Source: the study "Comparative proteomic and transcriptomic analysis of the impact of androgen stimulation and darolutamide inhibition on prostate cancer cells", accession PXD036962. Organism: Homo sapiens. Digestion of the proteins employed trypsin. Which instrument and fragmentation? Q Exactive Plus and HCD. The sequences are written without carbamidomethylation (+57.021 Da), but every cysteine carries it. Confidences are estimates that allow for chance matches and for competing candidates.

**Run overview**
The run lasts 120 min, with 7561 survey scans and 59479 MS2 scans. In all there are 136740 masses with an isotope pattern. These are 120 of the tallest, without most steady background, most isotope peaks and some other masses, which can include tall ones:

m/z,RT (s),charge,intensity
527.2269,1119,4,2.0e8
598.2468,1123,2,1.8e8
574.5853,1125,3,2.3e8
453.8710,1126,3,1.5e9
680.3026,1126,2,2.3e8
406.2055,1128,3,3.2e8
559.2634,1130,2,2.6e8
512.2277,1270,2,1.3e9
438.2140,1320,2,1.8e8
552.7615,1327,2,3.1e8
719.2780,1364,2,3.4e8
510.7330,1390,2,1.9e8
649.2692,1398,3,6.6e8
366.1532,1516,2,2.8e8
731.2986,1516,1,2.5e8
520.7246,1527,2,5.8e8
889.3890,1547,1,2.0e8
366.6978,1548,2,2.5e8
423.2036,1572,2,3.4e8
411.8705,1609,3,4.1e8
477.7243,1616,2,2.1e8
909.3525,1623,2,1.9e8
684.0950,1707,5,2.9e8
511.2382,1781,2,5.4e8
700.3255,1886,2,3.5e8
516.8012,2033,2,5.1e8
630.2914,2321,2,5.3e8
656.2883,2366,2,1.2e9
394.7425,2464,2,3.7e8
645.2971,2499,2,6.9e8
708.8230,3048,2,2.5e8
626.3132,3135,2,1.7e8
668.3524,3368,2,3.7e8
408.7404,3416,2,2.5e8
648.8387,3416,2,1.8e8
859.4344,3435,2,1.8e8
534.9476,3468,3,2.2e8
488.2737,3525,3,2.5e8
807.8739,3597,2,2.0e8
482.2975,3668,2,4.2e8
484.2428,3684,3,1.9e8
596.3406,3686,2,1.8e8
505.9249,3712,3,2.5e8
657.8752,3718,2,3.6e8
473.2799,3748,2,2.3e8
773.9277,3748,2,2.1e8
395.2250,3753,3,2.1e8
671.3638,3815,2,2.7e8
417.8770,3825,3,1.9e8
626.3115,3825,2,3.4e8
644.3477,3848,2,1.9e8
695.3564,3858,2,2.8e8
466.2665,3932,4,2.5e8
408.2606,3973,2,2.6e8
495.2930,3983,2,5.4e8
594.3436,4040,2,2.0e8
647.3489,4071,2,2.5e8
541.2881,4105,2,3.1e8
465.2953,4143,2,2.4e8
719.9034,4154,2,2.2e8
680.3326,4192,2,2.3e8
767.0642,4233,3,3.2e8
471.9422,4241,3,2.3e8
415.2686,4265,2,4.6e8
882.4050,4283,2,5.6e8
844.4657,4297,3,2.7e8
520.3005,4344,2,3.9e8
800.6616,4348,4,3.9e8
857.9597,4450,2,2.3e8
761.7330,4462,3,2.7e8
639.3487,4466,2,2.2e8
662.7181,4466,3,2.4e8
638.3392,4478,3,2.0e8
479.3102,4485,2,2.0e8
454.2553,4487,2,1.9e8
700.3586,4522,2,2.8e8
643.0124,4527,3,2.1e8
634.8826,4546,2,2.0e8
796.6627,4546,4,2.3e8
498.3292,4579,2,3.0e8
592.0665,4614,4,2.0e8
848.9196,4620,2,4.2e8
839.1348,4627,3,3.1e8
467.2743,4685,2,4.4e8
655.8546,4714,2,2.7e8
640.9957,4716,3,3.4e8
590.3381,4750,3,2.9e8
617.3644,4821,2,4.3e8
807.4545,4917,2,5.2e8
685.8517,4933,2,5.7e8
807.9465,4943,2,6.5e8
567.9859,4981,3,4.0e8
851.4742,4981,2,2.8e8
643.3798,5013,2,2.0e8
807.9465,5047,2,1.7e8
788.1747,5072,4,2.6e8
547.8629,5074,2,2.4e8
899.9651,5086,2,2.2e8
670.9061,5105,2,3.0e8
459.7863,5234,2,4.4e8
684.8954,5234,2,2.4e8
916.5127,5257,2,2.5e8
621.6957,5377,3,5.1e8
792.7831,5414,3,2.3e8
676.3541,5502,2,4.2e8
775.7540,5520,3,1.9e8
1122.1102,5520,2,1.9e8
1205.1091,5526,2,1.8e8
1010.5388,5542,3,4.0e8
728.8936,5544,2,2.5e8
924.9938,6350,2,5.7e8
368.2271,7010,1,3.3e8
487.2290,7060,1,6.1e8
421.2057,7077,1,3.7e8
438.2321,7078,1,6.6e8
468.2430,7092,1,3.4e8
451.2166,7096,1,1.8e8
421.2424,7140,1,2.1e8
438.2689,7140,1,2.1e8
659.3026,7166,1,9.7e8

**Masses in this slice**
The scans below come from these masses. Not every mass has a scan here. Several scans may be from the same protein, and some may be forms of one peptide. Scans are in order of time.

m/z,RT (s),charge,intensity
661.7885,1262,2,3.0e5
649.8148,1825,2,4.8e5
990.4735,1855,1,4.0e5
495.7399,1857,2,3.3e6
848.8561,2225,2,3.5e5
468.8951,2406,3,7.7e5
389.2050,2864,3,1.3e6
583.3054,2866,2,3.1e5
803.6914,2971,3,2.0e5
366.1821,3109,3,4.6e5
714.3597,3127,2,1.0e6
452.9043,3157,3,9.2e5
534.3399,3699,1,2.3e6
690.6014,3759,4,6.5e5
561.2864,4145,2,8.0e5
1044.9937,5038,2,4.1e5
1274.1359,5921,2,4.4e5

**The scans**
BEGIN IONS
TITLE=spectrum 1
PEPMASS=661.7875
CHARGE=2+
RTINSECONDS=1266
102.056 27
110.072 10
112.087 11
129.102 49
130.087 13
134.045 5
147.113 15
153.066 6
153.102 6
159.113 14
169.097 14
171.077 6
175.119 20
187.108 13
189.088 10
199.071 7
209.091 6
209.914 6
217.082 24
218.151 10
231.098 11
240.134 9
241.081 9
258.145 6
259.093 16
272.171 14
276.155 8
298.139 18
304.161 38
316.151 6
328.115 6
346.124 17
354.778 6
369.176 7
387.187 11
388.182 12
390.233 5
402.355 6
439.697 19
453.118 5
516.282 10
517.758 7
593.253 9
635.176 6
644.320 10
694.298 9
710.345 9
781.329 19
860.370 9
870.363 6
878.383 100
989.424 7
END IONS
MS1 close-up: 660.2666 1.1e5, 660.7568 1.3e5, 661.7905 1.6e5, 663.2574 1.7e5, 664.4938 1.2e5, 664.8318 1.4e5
Matches:
1) VSEEPSTSSDER 99%
Protein: Transcriptional activator GLI3 (GLI3, P10071)
Annotated peaks: y1 at 175.119, y2 at 304.161, y5 at 593.253, y6 at 694.298, y7 at 781.329, y8 at 878.383, y8^2 at 439.697, b2 at 187.108, b3 at 316.151, y8-H2O at 860.370, y9-H2O at 989.424, b2-H2O at 169.097, b3-H2O at 298.139, a2 at 159.113, int(ST-H2O) at 171.077, int(ST) at 189.088, int(SE-H2O) at 199.071, int(SE) at 217.082, int(EE-CO) at 231.098, int(EE-H2O) at 241.081, int(EE) at 259.093, int(SEE-H2O) at 328.115, int(SEE) at 346.124, E immonium at 102.056, R-NH3 immonium at 112.087

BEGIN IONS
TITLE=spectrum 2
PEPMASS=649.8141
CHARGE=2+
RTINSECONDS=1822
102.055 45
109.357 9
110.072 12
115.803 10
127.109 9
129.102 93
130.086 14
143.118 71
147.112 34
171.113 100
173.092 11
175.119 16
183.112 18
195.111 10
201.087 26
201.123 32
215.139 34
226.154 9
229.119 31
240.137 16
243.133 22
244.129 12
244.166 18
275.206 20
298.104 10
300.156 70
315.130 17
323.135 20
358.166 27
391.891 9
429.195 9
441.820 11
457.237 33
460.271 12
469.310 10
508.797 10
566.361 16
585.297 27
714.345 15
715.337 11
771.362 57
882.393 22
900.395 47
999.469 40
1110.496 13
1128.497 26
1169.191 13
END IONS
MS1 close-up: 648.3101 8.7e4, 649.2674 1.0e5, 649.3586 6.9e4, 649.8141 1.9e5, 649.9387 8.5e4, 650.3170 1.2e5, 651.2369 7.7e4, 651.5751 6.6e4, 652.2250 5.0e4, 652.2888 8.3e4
Matches:
1) VAEVEGEQVD[-18.0106]NK 90%
Protein: Mitochondrial proton/calcium exchanger protein (LETM1, O95202)
Annotated peaks: y1 at 147.112, y3 at 358.166, y4 at 457.237, y6 at 714.345, y7 at 771.362, y8 at 900.395, y9 at 999.469, y10 at 1128.497, b2 at 171.113, b3 at 300.156, b6 at 585.297, y1-H2O at 129.102, y1-NH3 at 130.086, y2-NH3 at 244.129, y8-H2O at 882.393, y10-H2O at 1110.496, a2 at 143.118, int(AE-CO) at 173.092, int(AE) at 201.087, int(EV-CO) at 201.123, int(EV) at 229.119, int(GEQ) at 315.130, int(AEVE) at 429.195, E immonium at 102.055

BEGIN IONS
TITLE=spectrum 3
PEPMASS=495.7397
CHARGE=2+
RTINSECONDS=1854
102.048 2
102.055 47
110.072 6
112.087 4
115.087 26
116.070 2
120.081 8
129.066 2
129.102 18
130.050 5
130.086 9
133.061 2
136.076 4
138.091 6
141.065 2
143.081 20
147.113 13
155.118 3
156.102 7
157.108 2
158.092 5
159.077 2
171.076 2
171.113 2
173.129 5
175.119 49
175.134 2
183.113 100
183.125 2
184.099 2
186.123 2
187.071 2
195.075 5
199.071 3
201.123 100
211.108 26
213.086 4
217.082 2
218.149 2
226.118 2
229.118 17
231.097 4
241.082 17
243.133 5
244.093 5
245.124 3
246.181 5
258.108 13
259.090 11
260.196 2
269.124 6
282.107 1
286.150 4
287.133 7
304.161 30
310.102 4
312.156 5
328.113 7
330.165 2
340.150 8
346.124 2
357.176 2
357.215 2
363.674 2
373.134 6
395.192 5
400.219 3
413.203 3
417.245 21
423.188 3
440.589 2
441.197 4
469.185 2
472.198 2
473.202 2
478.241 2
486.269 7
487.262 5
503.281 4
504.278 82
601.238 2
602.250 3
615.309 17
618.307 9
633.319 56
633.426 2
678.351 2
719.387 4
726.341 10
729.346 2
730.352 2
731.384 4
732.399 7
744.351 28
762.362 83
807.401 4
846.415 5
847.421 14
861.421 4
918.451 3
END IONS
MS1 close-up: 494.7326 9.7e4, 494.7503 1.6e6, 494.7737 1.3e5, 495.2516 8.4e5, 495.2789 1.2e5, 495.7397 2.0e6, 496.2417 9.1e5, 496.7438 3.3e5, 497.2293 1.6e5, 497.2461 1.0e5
Matches:
1) EVEESLER 99%
Protein: E3 ubiquitin-protein transferase MAEA (MAEA, Q7L5Y9)
Annotated peaks: y1 at 175.119, y2 at 304.161, y3 at 417.245, y4 at 504.278, y5 at 633.319, y6 at 762.362, b2 at 229.118, y1-H2O at 157.108, y1-NH3 at 158.092, y2-H2O at 286.150, y2-NH3 at 287.133, y3-NH3 at 400.219, y4-H2O at 486.269, y5-H2O at 615.309, y6-H2O at 744.351, b2-H2O at 211.108, b3-H2O at 340.150, a1 at 102.055, a2 at 201.123, a3 at 330.165, int(ES-H2O) at 199.071, int(ES) at 217.082, int(EE-CO) at 231.097, int(EE-H2O) at 241.082, int(LE) at 243.133, int(EE) at 259.090, int(EES-H2O) at 328.113, int(EES) at 346.124, R-NH3 immonium at 112.087

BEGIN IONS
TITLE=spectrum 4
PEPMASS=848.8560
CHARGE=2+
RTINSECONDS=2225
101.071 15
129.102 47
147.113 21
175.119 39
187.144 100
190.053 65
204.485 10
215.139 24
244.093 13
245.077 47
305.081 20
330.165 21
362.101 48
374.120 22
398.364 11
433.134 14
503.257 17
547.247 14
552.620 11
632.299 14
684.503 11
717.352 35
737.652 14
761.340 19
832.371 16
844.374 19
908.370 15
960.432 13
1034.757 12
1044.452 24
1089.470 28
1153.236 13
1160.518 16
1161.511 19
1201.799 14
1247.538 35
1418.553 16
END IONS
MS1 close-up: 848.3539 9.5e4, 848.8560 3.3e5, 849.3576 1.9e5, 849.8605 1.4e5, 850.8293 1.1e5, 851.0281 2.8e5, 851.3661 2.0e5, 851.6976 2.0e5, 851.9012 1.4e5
Matches:
1) TIDEEAEM[+15.9949]EEQAER selected as M+1 99%
Protein: Probable E3 ubiquitin-protein ligase HERC1 (HERC1, Q15751)
Annotated peaks: y1 at 175.119, y4 at 503.257, y5 at 632.299, y6 at 761.340, y7 at 908.370, b2 at 215.139, b3 at 330.165, y7-CH4SO at 844.374, y9-CH4SO at 1044.452, a2 at 187.144, int(DEE) at 374.120, Q immonium at 101.071

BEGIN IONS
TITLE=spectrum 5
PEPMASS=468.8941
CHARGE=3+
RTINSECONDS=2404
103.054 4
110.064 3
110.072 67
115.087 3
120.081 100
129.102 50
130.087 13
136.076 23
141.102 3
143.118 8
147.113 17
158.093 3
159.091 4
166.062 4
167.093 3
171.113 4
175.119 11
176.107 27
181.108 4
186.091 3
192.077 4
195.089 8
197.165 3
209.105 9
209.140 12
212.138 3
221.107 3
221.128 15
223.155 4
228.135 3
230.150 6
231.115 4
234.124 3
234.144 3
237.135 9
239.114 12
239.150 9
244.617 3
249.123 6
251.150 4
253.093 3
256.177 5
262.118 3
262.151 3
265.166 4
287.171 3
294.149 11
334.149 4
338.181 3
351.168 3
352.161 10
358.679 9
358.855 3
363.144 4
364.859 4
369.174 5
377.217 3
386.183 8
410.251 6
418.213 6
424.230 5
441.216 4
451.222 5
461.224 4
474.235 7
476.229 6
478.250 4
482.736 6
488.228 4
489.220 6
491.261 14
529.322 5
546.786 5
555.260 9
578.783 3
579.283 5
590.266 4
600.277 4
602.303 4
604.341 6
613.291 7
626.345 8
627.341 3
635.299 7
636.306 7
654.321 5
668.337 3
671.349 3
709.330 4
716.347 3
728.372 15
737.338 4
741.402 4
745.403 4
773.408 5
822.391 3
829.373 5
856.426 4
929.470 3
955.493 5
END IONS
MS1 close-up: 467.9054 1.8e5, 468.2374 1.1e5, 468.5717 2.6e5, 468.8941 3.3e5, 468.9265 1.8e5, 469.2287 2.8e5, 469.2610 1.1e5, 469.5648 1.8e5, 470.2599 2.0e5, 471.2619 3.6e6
Matches:
1) FTHVDHINFM[+15.9949]K 99%
Protein: FAST kinase domain-containing protein 5, mitochondrial (FASTKD5, Q7L8L6)
Annotated peaks: y1 at 147.113, y2 at 294.149, y3 at 441.216, y4 at 555.260, y5 at 668.337, y9^2 at 578.783, b2 at 249.123, b3 at 386.183, b5 at 600.277, b6 at 737.338, b6^2 at 369.174, b8^2 at 482.736, y1-H2O at 129.102, y1-NH3 at 130.087, y2-CH4SO at 230.150, y3-CH4SO at 377.217, y4-CH4SO at 491.261, y5-CH4SO at 604.341, y6-CH4SO at 741.402, y7-CH4SO at 856.426, y9-CH4SO^2 at 546.786, b2-H2O at 231.115, b4-H2O^2 at 234.124, a2 at 221.128, int(THV) at 338.181, int(HVD) at 352.161, int(HVDH) at 489.220, H immonium at 110.072, F immonium at 120.081

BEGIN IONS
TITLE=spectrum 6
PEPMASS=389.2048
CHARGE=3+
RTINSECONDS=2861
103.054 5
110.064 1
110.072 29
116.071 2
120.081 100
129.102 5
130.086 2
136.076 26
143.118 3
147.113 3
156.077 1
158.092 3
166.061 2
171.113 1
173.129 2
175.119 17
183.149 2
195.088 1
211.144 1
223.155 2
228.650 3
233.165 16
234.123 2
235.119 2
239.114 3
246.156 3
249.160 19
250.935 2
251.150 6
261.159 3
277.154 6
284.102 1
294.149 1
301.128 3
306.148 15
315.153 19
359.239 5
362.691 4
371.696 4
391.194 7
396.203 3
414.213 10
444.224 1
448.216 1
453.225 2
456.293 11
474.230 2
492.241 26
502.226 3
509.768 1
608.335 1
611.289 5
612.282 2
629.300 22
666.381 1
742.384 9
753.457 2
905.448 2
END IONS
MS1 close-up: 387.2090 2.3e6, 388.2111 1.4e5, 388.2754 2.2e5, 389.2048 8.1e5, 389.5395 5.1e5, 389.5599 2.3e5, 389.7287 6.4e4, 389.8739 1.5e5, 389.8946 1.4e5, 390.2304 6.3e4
Matches:
1) FLYLHTSER 99%
Protein: Autophagy-related protein 2 homolog A (ATG2A, Q2TAZ0)
Annotated peaks: y1 at 175.119, y3 at 391.194, y4 at 492.241, y5 at 629.300, y5^2 at 315.153, y6 at 742.384, y6^2 at 371.696, y7 at 905.448, y7^2 at 453.225, y8^2 at 509.768, b2 at 261.159, y1-NH3 at 158.092, y4-H2O at 474.230, y5-H2O at 611.289, y5-H2O^2 at 306.148, y6-H2O^2 at 362.691, y7-H2O^2 at 444.224, a2 at 233.165, int(LH-CO) at 223.155, int(HT) at 239.114, int(LY-CO) at 249.160, int(LH) at 251.150, int(LY) at 277.154, int(YLH) at 414.213, H immonium at 110.072, F immonium at 120.081, Y immonium at 136.076

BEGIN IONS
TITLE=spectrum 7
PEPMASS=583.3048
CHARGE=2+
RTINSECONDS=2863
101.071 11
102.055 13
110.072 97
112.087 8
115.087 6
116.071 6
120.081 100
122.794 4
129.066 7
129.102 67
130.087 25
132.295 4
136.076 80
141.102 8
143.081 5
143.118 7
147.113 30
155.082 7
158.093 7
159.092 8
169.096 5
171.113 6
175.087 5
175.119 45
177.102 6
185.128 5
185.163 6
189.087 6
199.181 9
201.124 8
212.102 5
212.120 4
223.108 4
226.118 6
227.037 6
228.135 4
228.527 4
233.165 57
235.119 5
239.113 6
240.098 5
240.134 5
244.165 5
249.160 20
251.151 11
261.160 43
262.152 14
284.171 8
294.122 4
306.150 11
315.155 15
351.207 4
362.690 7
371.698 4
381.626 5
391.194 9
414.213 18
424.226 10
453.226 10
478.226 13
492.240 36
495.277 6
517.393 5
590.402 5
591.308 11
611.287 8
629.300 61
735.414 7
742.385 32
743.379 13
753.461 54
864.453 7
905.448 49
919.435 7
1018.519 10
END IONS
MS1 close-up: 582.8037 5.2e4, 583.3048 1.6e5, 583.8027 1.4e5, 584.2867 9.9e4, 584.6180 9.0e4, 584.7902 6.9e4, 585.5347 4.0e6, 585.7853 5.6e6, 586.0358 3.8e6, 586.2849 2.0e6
Same neutral mass as scan 6, at another charge and at about the same time. The peaks in common include scan 6's y3, y4, y5, y5^2, y6, y6^2, y7 and y7^2.
Matches:
1) FLYLHTSER 99%
Protein: Autophagy-related protein 2 homolog A (ATG2A, Q2TAZ0)
Annotated peaks: y1 at 175.119, y3 at 391.194, y4 at 492.240, y5 at 629.300, y5^2 at 315.155, y6 at 742.385, y6^2 at 371.698, y7 at 905.448, y7^2 at 453.226, y8 at 1018.519, b2 at 261.160, b3 at 424.226, y1-NH3 at 158.093, y5-H2O at 611.287, y5-H2O^2 at 306.150, y6-H2O^2 at 362.690, a2 at 233.165, int(TS) at 189.087, int(HT) at 239.113, int(LH) at 251.151, int(YLH) at 414.213, E immonium at 102.055, H immonium at 110.072, R-NH3 immonium at 112.087, F immonium at 120.081, Y immonium at 136.076

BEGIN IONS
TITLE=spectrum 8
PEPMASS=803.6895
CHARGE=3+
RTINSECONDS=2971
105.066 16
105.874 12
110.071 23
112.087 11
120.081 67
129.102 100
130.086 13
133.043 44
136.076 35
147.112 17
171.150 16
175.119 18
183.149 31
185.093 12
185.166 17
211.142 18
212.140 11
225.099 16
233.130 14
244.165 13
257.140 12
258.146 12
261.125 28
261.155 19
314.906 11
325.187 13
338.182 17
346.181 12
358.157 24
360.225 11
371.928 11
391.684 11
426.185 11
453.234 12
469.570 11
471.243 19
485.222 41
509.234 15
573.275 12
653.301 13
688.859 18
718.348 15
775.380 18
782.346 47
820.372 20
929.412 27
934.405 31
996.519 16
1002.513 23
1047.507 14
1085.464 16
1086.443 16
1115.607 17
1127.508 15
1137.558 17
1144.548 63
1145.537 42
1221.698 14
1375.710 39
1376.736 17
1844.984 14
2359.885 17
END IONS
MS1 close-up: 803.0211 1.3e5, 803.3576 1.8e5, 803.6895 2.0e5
Matches: unassigned

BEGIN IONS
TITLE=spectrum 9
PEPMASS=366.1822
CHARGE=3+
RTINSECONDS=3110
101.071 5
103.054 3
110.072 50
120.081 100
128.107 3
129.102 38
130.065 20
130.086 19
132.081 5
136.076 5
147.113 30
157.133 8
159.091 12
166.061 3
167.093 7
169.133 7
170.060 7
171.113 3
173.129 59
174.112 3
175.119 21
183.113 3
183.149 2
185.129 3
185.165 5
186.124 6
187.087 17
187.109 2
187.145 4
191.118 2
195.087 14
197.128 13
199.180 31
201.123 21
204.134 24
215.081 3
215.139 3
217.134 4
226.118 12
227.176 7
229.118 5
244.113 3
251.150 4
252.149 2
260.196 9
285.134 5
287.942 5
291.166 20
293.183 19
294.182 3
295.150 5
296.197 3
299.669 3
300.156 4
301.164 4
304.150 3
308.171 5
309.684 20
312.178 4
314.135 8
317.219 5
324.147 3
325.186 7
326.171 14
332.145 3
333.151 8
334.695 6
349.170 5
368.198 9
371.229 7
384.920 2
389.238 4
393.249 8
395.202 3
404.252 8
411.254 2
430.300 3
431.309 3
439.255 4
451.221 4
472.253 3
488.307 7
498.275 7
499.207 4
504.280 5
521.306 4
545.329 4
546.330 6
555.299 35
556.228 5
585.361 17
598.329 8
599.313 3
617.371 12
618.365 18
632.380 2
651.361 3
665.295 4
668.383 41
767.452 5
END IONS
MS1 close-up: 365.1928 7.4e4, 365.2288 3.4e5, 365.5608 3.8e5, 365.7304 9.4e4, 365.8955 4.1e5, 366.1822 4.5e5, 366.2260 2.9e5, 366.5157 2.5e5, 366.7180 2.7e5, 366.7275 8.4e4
Matches:
1) [+27.9949]-WFHGHLSGK 85%
2) none of these 15%
Protein: Tyrosine-protein phosphatase non-receptor type 11 (PTPN11, Q06124)
Annotated peaks: y1 at 147.113, y2 at 204.134, y3 at 291.166, y4 at 404.252, y6 at 598.329, y6^2 at 299.669, y7^2 at 368.198, b1 at 215.081, b3 at 499.207, b4 at 556.228, y1-H2O at 129.102, y1-NH3 at 130.086, y2-H2O at 186.124, y2-NH3 at 187.109, a1 at 187.087, int(GHL) at 308.171, int(HGH) at 332.145, int(GHLS) at 395.202, H immonium at 110.072, F immonium at 120.081, W immonium at 159.091

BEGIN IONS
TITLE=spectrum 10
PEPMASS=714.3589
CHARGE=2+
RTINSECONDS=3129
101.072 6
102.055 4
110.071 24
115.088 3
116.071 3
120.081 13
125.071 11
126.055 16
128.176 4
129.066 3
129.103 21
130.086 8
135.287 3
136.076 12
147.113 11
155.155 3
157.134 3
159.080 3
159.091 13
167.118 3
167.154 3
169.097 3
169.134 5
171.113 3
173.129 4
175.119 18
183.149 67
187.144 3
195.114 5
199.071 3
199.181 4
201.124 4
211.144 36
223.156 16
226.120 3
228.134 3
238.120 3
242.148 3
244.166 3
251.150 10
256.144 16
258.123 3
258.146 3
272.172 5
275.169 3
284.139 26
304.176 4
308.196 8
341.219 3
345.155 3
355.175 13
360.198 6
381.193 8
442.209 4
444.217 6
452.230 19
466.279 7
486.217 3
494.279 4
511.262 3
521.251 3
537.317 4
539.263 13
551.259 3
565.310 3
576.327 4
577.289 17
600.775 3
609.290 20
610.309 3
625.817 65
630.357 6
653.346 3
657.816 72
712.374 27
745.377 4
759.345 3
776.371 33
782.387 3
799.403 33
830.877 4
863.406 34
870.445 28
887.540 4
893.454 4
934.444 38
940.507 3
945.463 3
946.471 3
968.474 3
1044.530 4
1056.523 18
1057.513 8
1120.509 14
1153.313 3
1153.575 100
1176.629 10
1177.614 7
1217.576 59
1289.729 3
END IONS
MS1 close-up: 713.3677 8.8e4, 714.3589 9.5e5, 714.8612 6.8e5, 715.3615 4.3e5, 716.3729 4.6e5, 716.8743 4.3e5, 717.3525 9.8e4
Matches:
1) LPPWASPQTM[+15.9949]QR 99%
Protein: Lysosomal acid phosphatase (ACP2, P11117)
Annotated peaks: y1 at 175.119, y4 at 551.259, y6 at 776.371, y7 at 863.406, y8 at 934.444, y9 at 1120.509, y10 at 1217.576, y10^2 at 609.290, y11^2 at 657.816, b2 at 211.144, b3 at 308.196, b4 at 494.279, b5 at 565.310, y6-CH4SO at 712.374, y6-NH3 at 759.345, y7-CH4SO at 799.403, y8-CH4SO at 870.445, y9-CH4SO at 1056.523, y10-CH4SO at 1153.575, y10-CH4SO^2 at 577.289, y10-NH3^2 at 600.775, y11-CH4SO^2 at 625.817, a2 at 183.149, a4 at 466.279, a5 at 537.317, int(WAS) at 345.155, int(PWA) at 355.175, int(PPW) at 381.193, int(PWAS) at 442.209, int(PPWA) at 452.230, int(PPWAS) at 539.263, Q immonium at 101.072, W immonium at 159.091

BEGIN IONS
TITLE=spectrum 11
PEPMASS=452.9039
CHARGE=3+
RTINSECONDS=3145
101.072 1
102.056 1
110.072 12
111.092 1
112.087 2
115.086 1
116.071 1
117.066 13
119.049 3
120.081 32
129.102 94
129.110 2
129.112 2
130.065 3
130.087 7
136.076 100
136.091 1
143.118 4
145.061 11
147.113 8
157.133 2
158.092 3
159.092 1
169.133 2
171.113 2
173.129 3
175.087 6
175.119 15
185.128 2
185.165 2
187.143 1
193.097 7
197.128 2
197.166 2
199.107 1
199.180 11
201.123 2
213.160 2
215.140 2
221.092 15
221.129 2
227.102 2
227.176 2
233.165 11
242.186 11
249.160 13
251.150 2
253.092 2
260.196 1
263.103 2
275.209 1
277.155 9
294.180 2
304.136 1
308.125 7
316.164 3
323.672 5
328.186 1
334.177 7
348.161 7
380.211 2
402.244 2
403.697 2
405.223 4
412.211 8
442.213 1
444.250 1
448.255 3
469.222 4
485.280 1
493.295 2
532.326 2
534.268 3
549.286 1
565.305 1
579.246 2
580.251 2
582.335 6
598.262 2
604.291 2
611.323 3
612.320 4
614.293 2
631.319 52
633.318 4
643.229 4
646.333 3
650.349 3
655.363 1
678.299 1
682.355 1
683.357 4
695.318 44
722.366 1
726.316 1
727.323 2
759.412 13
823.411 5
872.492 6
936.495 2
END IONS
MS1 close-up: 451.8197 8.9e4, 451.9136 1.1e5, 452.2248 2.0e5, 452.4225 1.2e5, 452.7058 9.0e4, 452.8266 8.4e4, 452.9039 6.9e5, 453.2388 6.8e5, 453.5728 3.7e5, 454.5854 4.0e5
Matches:
1) SGYLLKPEFM[+15.9949]R 99%
Protein: 1-phosphatidylinositol 4,5-bisphosphate phosphodiesterase beta-3 (PLCB3, Q01970)
Annotated peaks: y1 at 175.119, y3 at 469.222, y4 at 598.262, y5 at 695.318, y5^2 at 348.161, y6 at 823.411, y6^2 at 412.211, y7 at 936.495, b2 at 145.061, b3 at 308.125, y1-NH3 at 158.092, y3-CH4SO at 405.223, y4-CH4SO at 534.268, y4-H2O at 580.251, y5-CH4SO at 631.319, y5-CH4SO^2 at 316.164, y6-CH4SO at 759.412, y6-CH4SO^2 at 380.211, y6-NH3^2 at 403.697, y7-CH4SO at 872.492, a2 at 117.066, int(GYL) at 334.177, E immonium at 102.056, R-NH3 immonium at 112.087, F immonium at 120.081, R immonium at 129.112, Y immonium at 136.076

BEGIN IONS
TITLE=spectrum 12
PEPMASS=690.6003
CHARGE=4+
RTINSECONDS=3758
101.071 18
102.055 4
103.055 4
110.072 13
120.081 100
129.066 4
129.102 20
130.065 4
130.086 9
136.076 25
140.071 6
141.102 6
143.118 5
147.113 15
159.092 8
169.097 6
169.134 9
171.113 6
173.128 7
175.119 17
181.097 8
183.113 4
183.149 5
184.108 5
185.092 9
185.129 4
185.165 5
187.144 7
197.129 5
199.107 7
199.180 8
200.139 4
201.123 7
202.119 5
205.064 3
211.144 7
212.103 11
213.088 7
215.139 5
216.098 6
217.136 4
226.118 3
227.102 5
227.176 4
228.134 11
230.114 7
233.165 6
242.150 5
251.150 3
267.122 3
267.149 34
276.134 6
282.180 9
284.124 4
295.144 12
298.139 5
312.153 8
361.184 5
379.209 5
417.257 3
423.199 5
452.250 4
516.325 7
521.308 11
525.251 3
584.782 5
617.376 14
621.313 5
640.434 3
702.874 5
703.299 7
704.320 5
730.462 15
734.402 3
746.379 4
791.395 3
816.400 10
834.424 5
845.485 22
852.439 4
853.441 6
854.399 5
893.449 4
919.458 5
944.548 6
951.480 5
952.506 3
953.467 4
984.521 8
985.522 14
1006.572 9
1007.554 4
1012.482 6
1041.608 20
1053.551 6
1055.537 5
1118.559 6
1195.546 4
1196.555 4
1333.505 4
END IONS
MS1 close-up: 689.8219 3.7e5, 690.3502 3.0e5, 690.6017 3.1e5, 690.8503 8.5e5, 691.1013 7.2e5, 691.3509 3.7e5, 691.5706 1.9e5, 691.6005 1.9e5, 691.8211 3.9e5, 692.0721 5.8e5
Matches:
1) FFQTPEGLSHGIQM[+15.9949]EPVDLTVNKR 99%
Protein: Krueppel-like factor 3 (KLF3, P57682)
Annotated peaks: y1 at 175.119, y3 at 417.257, y4 at 516.325, y5 at 617.376, y6 at 730.462, y7 at 845.485, y8 at 944.548, y9 at 1041.608, y9^2 at 521.308, y20^2 at 1118.559, b2 at 295.144, b3 at 423.199, b5 at 621.313, a2 at 267.149, int(PEG) at 284.124, int(PVD) at 312.153, Q immonium at 101.071, E immonium at 102.055, H immonium at 110.072, F immonium at 120.081

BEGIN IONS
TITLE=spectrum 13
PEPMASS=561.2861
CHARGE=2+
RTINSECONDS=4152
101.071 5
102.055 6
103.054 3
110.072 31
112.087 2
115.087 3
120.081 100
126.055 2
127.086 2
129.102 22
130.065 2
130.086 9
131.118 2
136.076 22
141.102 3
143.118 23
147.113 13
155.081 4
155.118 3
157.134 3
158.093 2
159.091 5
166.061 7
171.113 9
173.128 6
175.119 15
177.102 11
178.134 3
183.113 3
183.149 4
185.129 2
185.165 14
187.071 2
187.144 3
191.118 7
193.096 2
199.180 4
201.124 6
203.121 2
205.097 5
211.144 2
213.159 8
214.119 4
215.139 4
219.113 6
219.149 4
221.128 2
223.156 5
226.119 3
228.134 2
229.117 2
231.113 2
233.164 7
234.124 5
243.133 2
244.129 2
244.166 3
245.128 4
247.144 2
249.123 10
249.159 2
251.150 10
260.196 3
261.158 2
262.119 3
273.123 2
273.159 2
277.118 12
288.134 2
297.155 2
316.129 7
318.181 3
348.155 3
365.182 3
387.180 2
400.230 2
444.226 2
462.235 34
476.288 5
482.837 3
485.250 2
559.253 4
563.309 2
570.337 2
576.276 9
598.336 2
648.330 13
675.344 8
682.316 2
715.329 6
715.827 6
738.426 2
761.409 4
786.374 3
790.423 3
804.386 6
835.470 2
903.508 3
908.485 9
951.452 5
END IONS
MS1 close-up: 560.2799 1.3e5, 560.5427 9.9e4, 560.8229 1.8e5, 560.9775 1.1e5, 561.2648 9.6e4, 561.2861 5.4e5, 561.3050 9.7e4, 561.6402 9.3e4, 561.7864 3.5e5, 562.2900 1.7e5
Matches:
1) GLFEVNPW[+31.9898]K 90%
Protein: Adipocyte plasma membrane-associated protein (APMAP, Q9HDC9)
Annotated peaks: y1 at 147.113, y2 at 365.182, y3 at 462.235, y4 at 576.276, y5 at 675.344, y6 at 804.386, y7 at 951.452, b2 at 171.113, b3 at 318.181, y1-H2O at 129.102, y1-NH3 at 130.086, y2-NH3 at 348.155, y3-H2O at 444.226, y4-NH3 at 559.253, y6-H2O at 786.374, a2 at 143.118, E immonium at 102.055, F immonium at 120.081, W immonium at 159.091

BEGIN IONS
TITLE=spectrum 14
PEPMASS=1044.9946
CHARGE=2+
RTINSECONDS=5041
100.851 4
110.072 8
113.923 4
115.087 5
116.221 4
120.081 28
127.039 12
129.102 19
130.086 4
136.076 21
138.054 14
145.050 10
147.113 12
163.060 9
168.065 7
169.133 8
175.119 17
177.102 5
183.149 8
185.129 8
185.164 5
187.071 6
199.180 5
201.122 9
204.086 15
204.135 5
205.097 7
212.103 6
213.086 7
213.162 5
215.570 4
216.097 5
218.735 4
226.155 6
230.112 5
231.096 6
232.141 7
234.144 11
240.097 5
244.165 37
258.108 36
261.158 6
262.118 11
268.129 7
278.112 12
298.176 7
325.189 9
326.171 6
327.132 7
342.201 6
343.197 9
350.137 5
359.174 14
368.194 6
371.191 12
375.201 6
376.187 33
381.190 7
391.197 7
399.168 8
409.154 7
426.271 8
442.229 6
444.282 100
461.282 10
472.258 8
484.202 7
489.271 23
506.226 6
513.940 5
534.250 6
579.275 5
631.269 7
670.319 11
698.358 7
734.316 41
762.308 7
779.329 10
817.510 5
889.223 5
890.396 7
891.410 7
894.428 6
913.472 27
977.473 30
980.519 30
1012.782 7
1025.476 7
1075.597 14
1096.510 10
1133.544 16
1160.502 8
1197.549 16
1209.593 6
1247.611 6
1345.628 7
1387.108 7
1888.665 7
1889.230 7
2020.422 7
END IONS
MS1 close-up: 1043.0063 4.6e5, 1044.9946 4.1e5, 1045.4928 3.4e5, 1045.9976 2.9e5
Matches:
1) ADAIYNMIGYPNFIM[+15.9949]DPK 99%
Protein: Endothelin-converting enzyme 1 (ECE1, P42892)
Annotated peaks: y1 at 147.113, y2 at 244.165, y4 at 506.226, y8 at 977.473, y10 at 1197.549, b2 at 187.071, b3 at 258.108, b4 at 371.191, b5 at 534.250, b7 at 779.329, y1-H2O at 129.102, y1-NH3 at 130.086, y2-H2O at 226.155, y4-CH4SO at 442.229, y8-CH4SO at 913.472, b3-H2O at 240.097, b6-NH3 at 631.269, b7-NH3 at 762.308, a3 at 230.112, a4 at 343.197, int(NMI) at 359.174, int(NFI) at 375.201, int(IYN) at 391.197, int(YNM) at 409.154, int(PNFIM[+15.9949]D) at 734.316, F immonium at 120.081, Y immonium at 136.076

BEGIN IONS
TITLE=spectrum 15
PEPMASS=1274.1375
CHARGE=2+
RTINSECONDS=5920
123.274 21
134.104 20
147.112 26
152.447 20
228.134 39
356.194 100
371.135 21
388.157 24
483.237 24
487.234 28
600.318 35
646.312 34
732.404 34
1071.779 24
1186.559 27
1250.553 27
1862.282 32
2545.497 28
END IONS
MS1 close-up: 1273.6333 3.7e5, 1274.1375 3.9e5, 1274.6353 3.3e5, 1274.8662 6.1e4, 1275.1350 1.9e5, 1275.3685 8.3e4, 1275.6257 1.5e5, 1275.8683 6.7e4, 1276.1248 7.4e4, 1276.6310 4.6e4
Matches:
1) VQQMIGQIDGLISQLEM[+15.9949]DQQAGK selected as M+1 90%
Protein: Mitochondrial proton/calcium exchanger protein (LETM1, O95202)
Annotated peaks: y1 at 147.112, y6 at 646.312, y11 at 1250.553, b2 at 228.134, b3 at 356.194, b4 at 487.234, b5 at 600.318

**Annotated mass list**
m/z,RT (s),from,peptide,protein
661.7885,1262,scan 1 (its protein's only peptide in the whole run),VSEEPSTSSDER,GLI3 (rests on one peptide)
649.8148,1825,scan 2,VAEVEGEQVD[-18.0106]NK,LETM1
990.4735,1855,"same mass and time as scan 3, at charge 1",EVEESLER,MAEA
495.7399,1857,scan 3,EVEESLER,MAEA
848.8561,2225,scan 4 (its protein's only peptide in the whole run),TIDEEAEM[+15.9949]EEQAER selected as M+1,HERC1 (rests on one peptide)
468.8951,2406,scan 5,FTHVDHINFM[+15.9949]K,FASTKD5
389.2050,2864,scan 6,FLYLHTSER,ATG2A
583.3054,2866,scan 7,FLYLHTSER,ATG2A
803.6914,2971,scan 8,not assigned,-
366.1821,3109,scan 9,[+27.9949]-WFHGHLSGK,PTPN11
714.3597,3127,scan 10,LPPWASPQTM[+15.9949]QR,ACP2
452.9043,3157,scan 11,SGYLLKPEFM[+15.9949]R,PLCB3
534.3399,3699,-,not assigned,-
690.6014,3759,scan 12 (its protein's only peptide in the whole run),FFQTPEGLSHGIQM[+15.9949]EPVDLTVNKR,KLF3 (rests on one peptide)
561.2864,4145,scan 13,GLFEVNPW[+31.9898]K,APMAP
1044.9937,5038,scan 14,ADAIYNMIGYPNFIM[+15.9949]DPK,ECE1
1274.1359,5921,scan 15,VQQMIGQIDGLISQLEM[+15.9949]DQQAGK selected as M+1,LETM1

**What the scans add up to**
- Scans 2 and 15: 2 peptides of Mitochondrial proton/calcium exchanger protein (LETM1, O95202). These scans cover residues 452-463 and 612-634 of its 739 residues.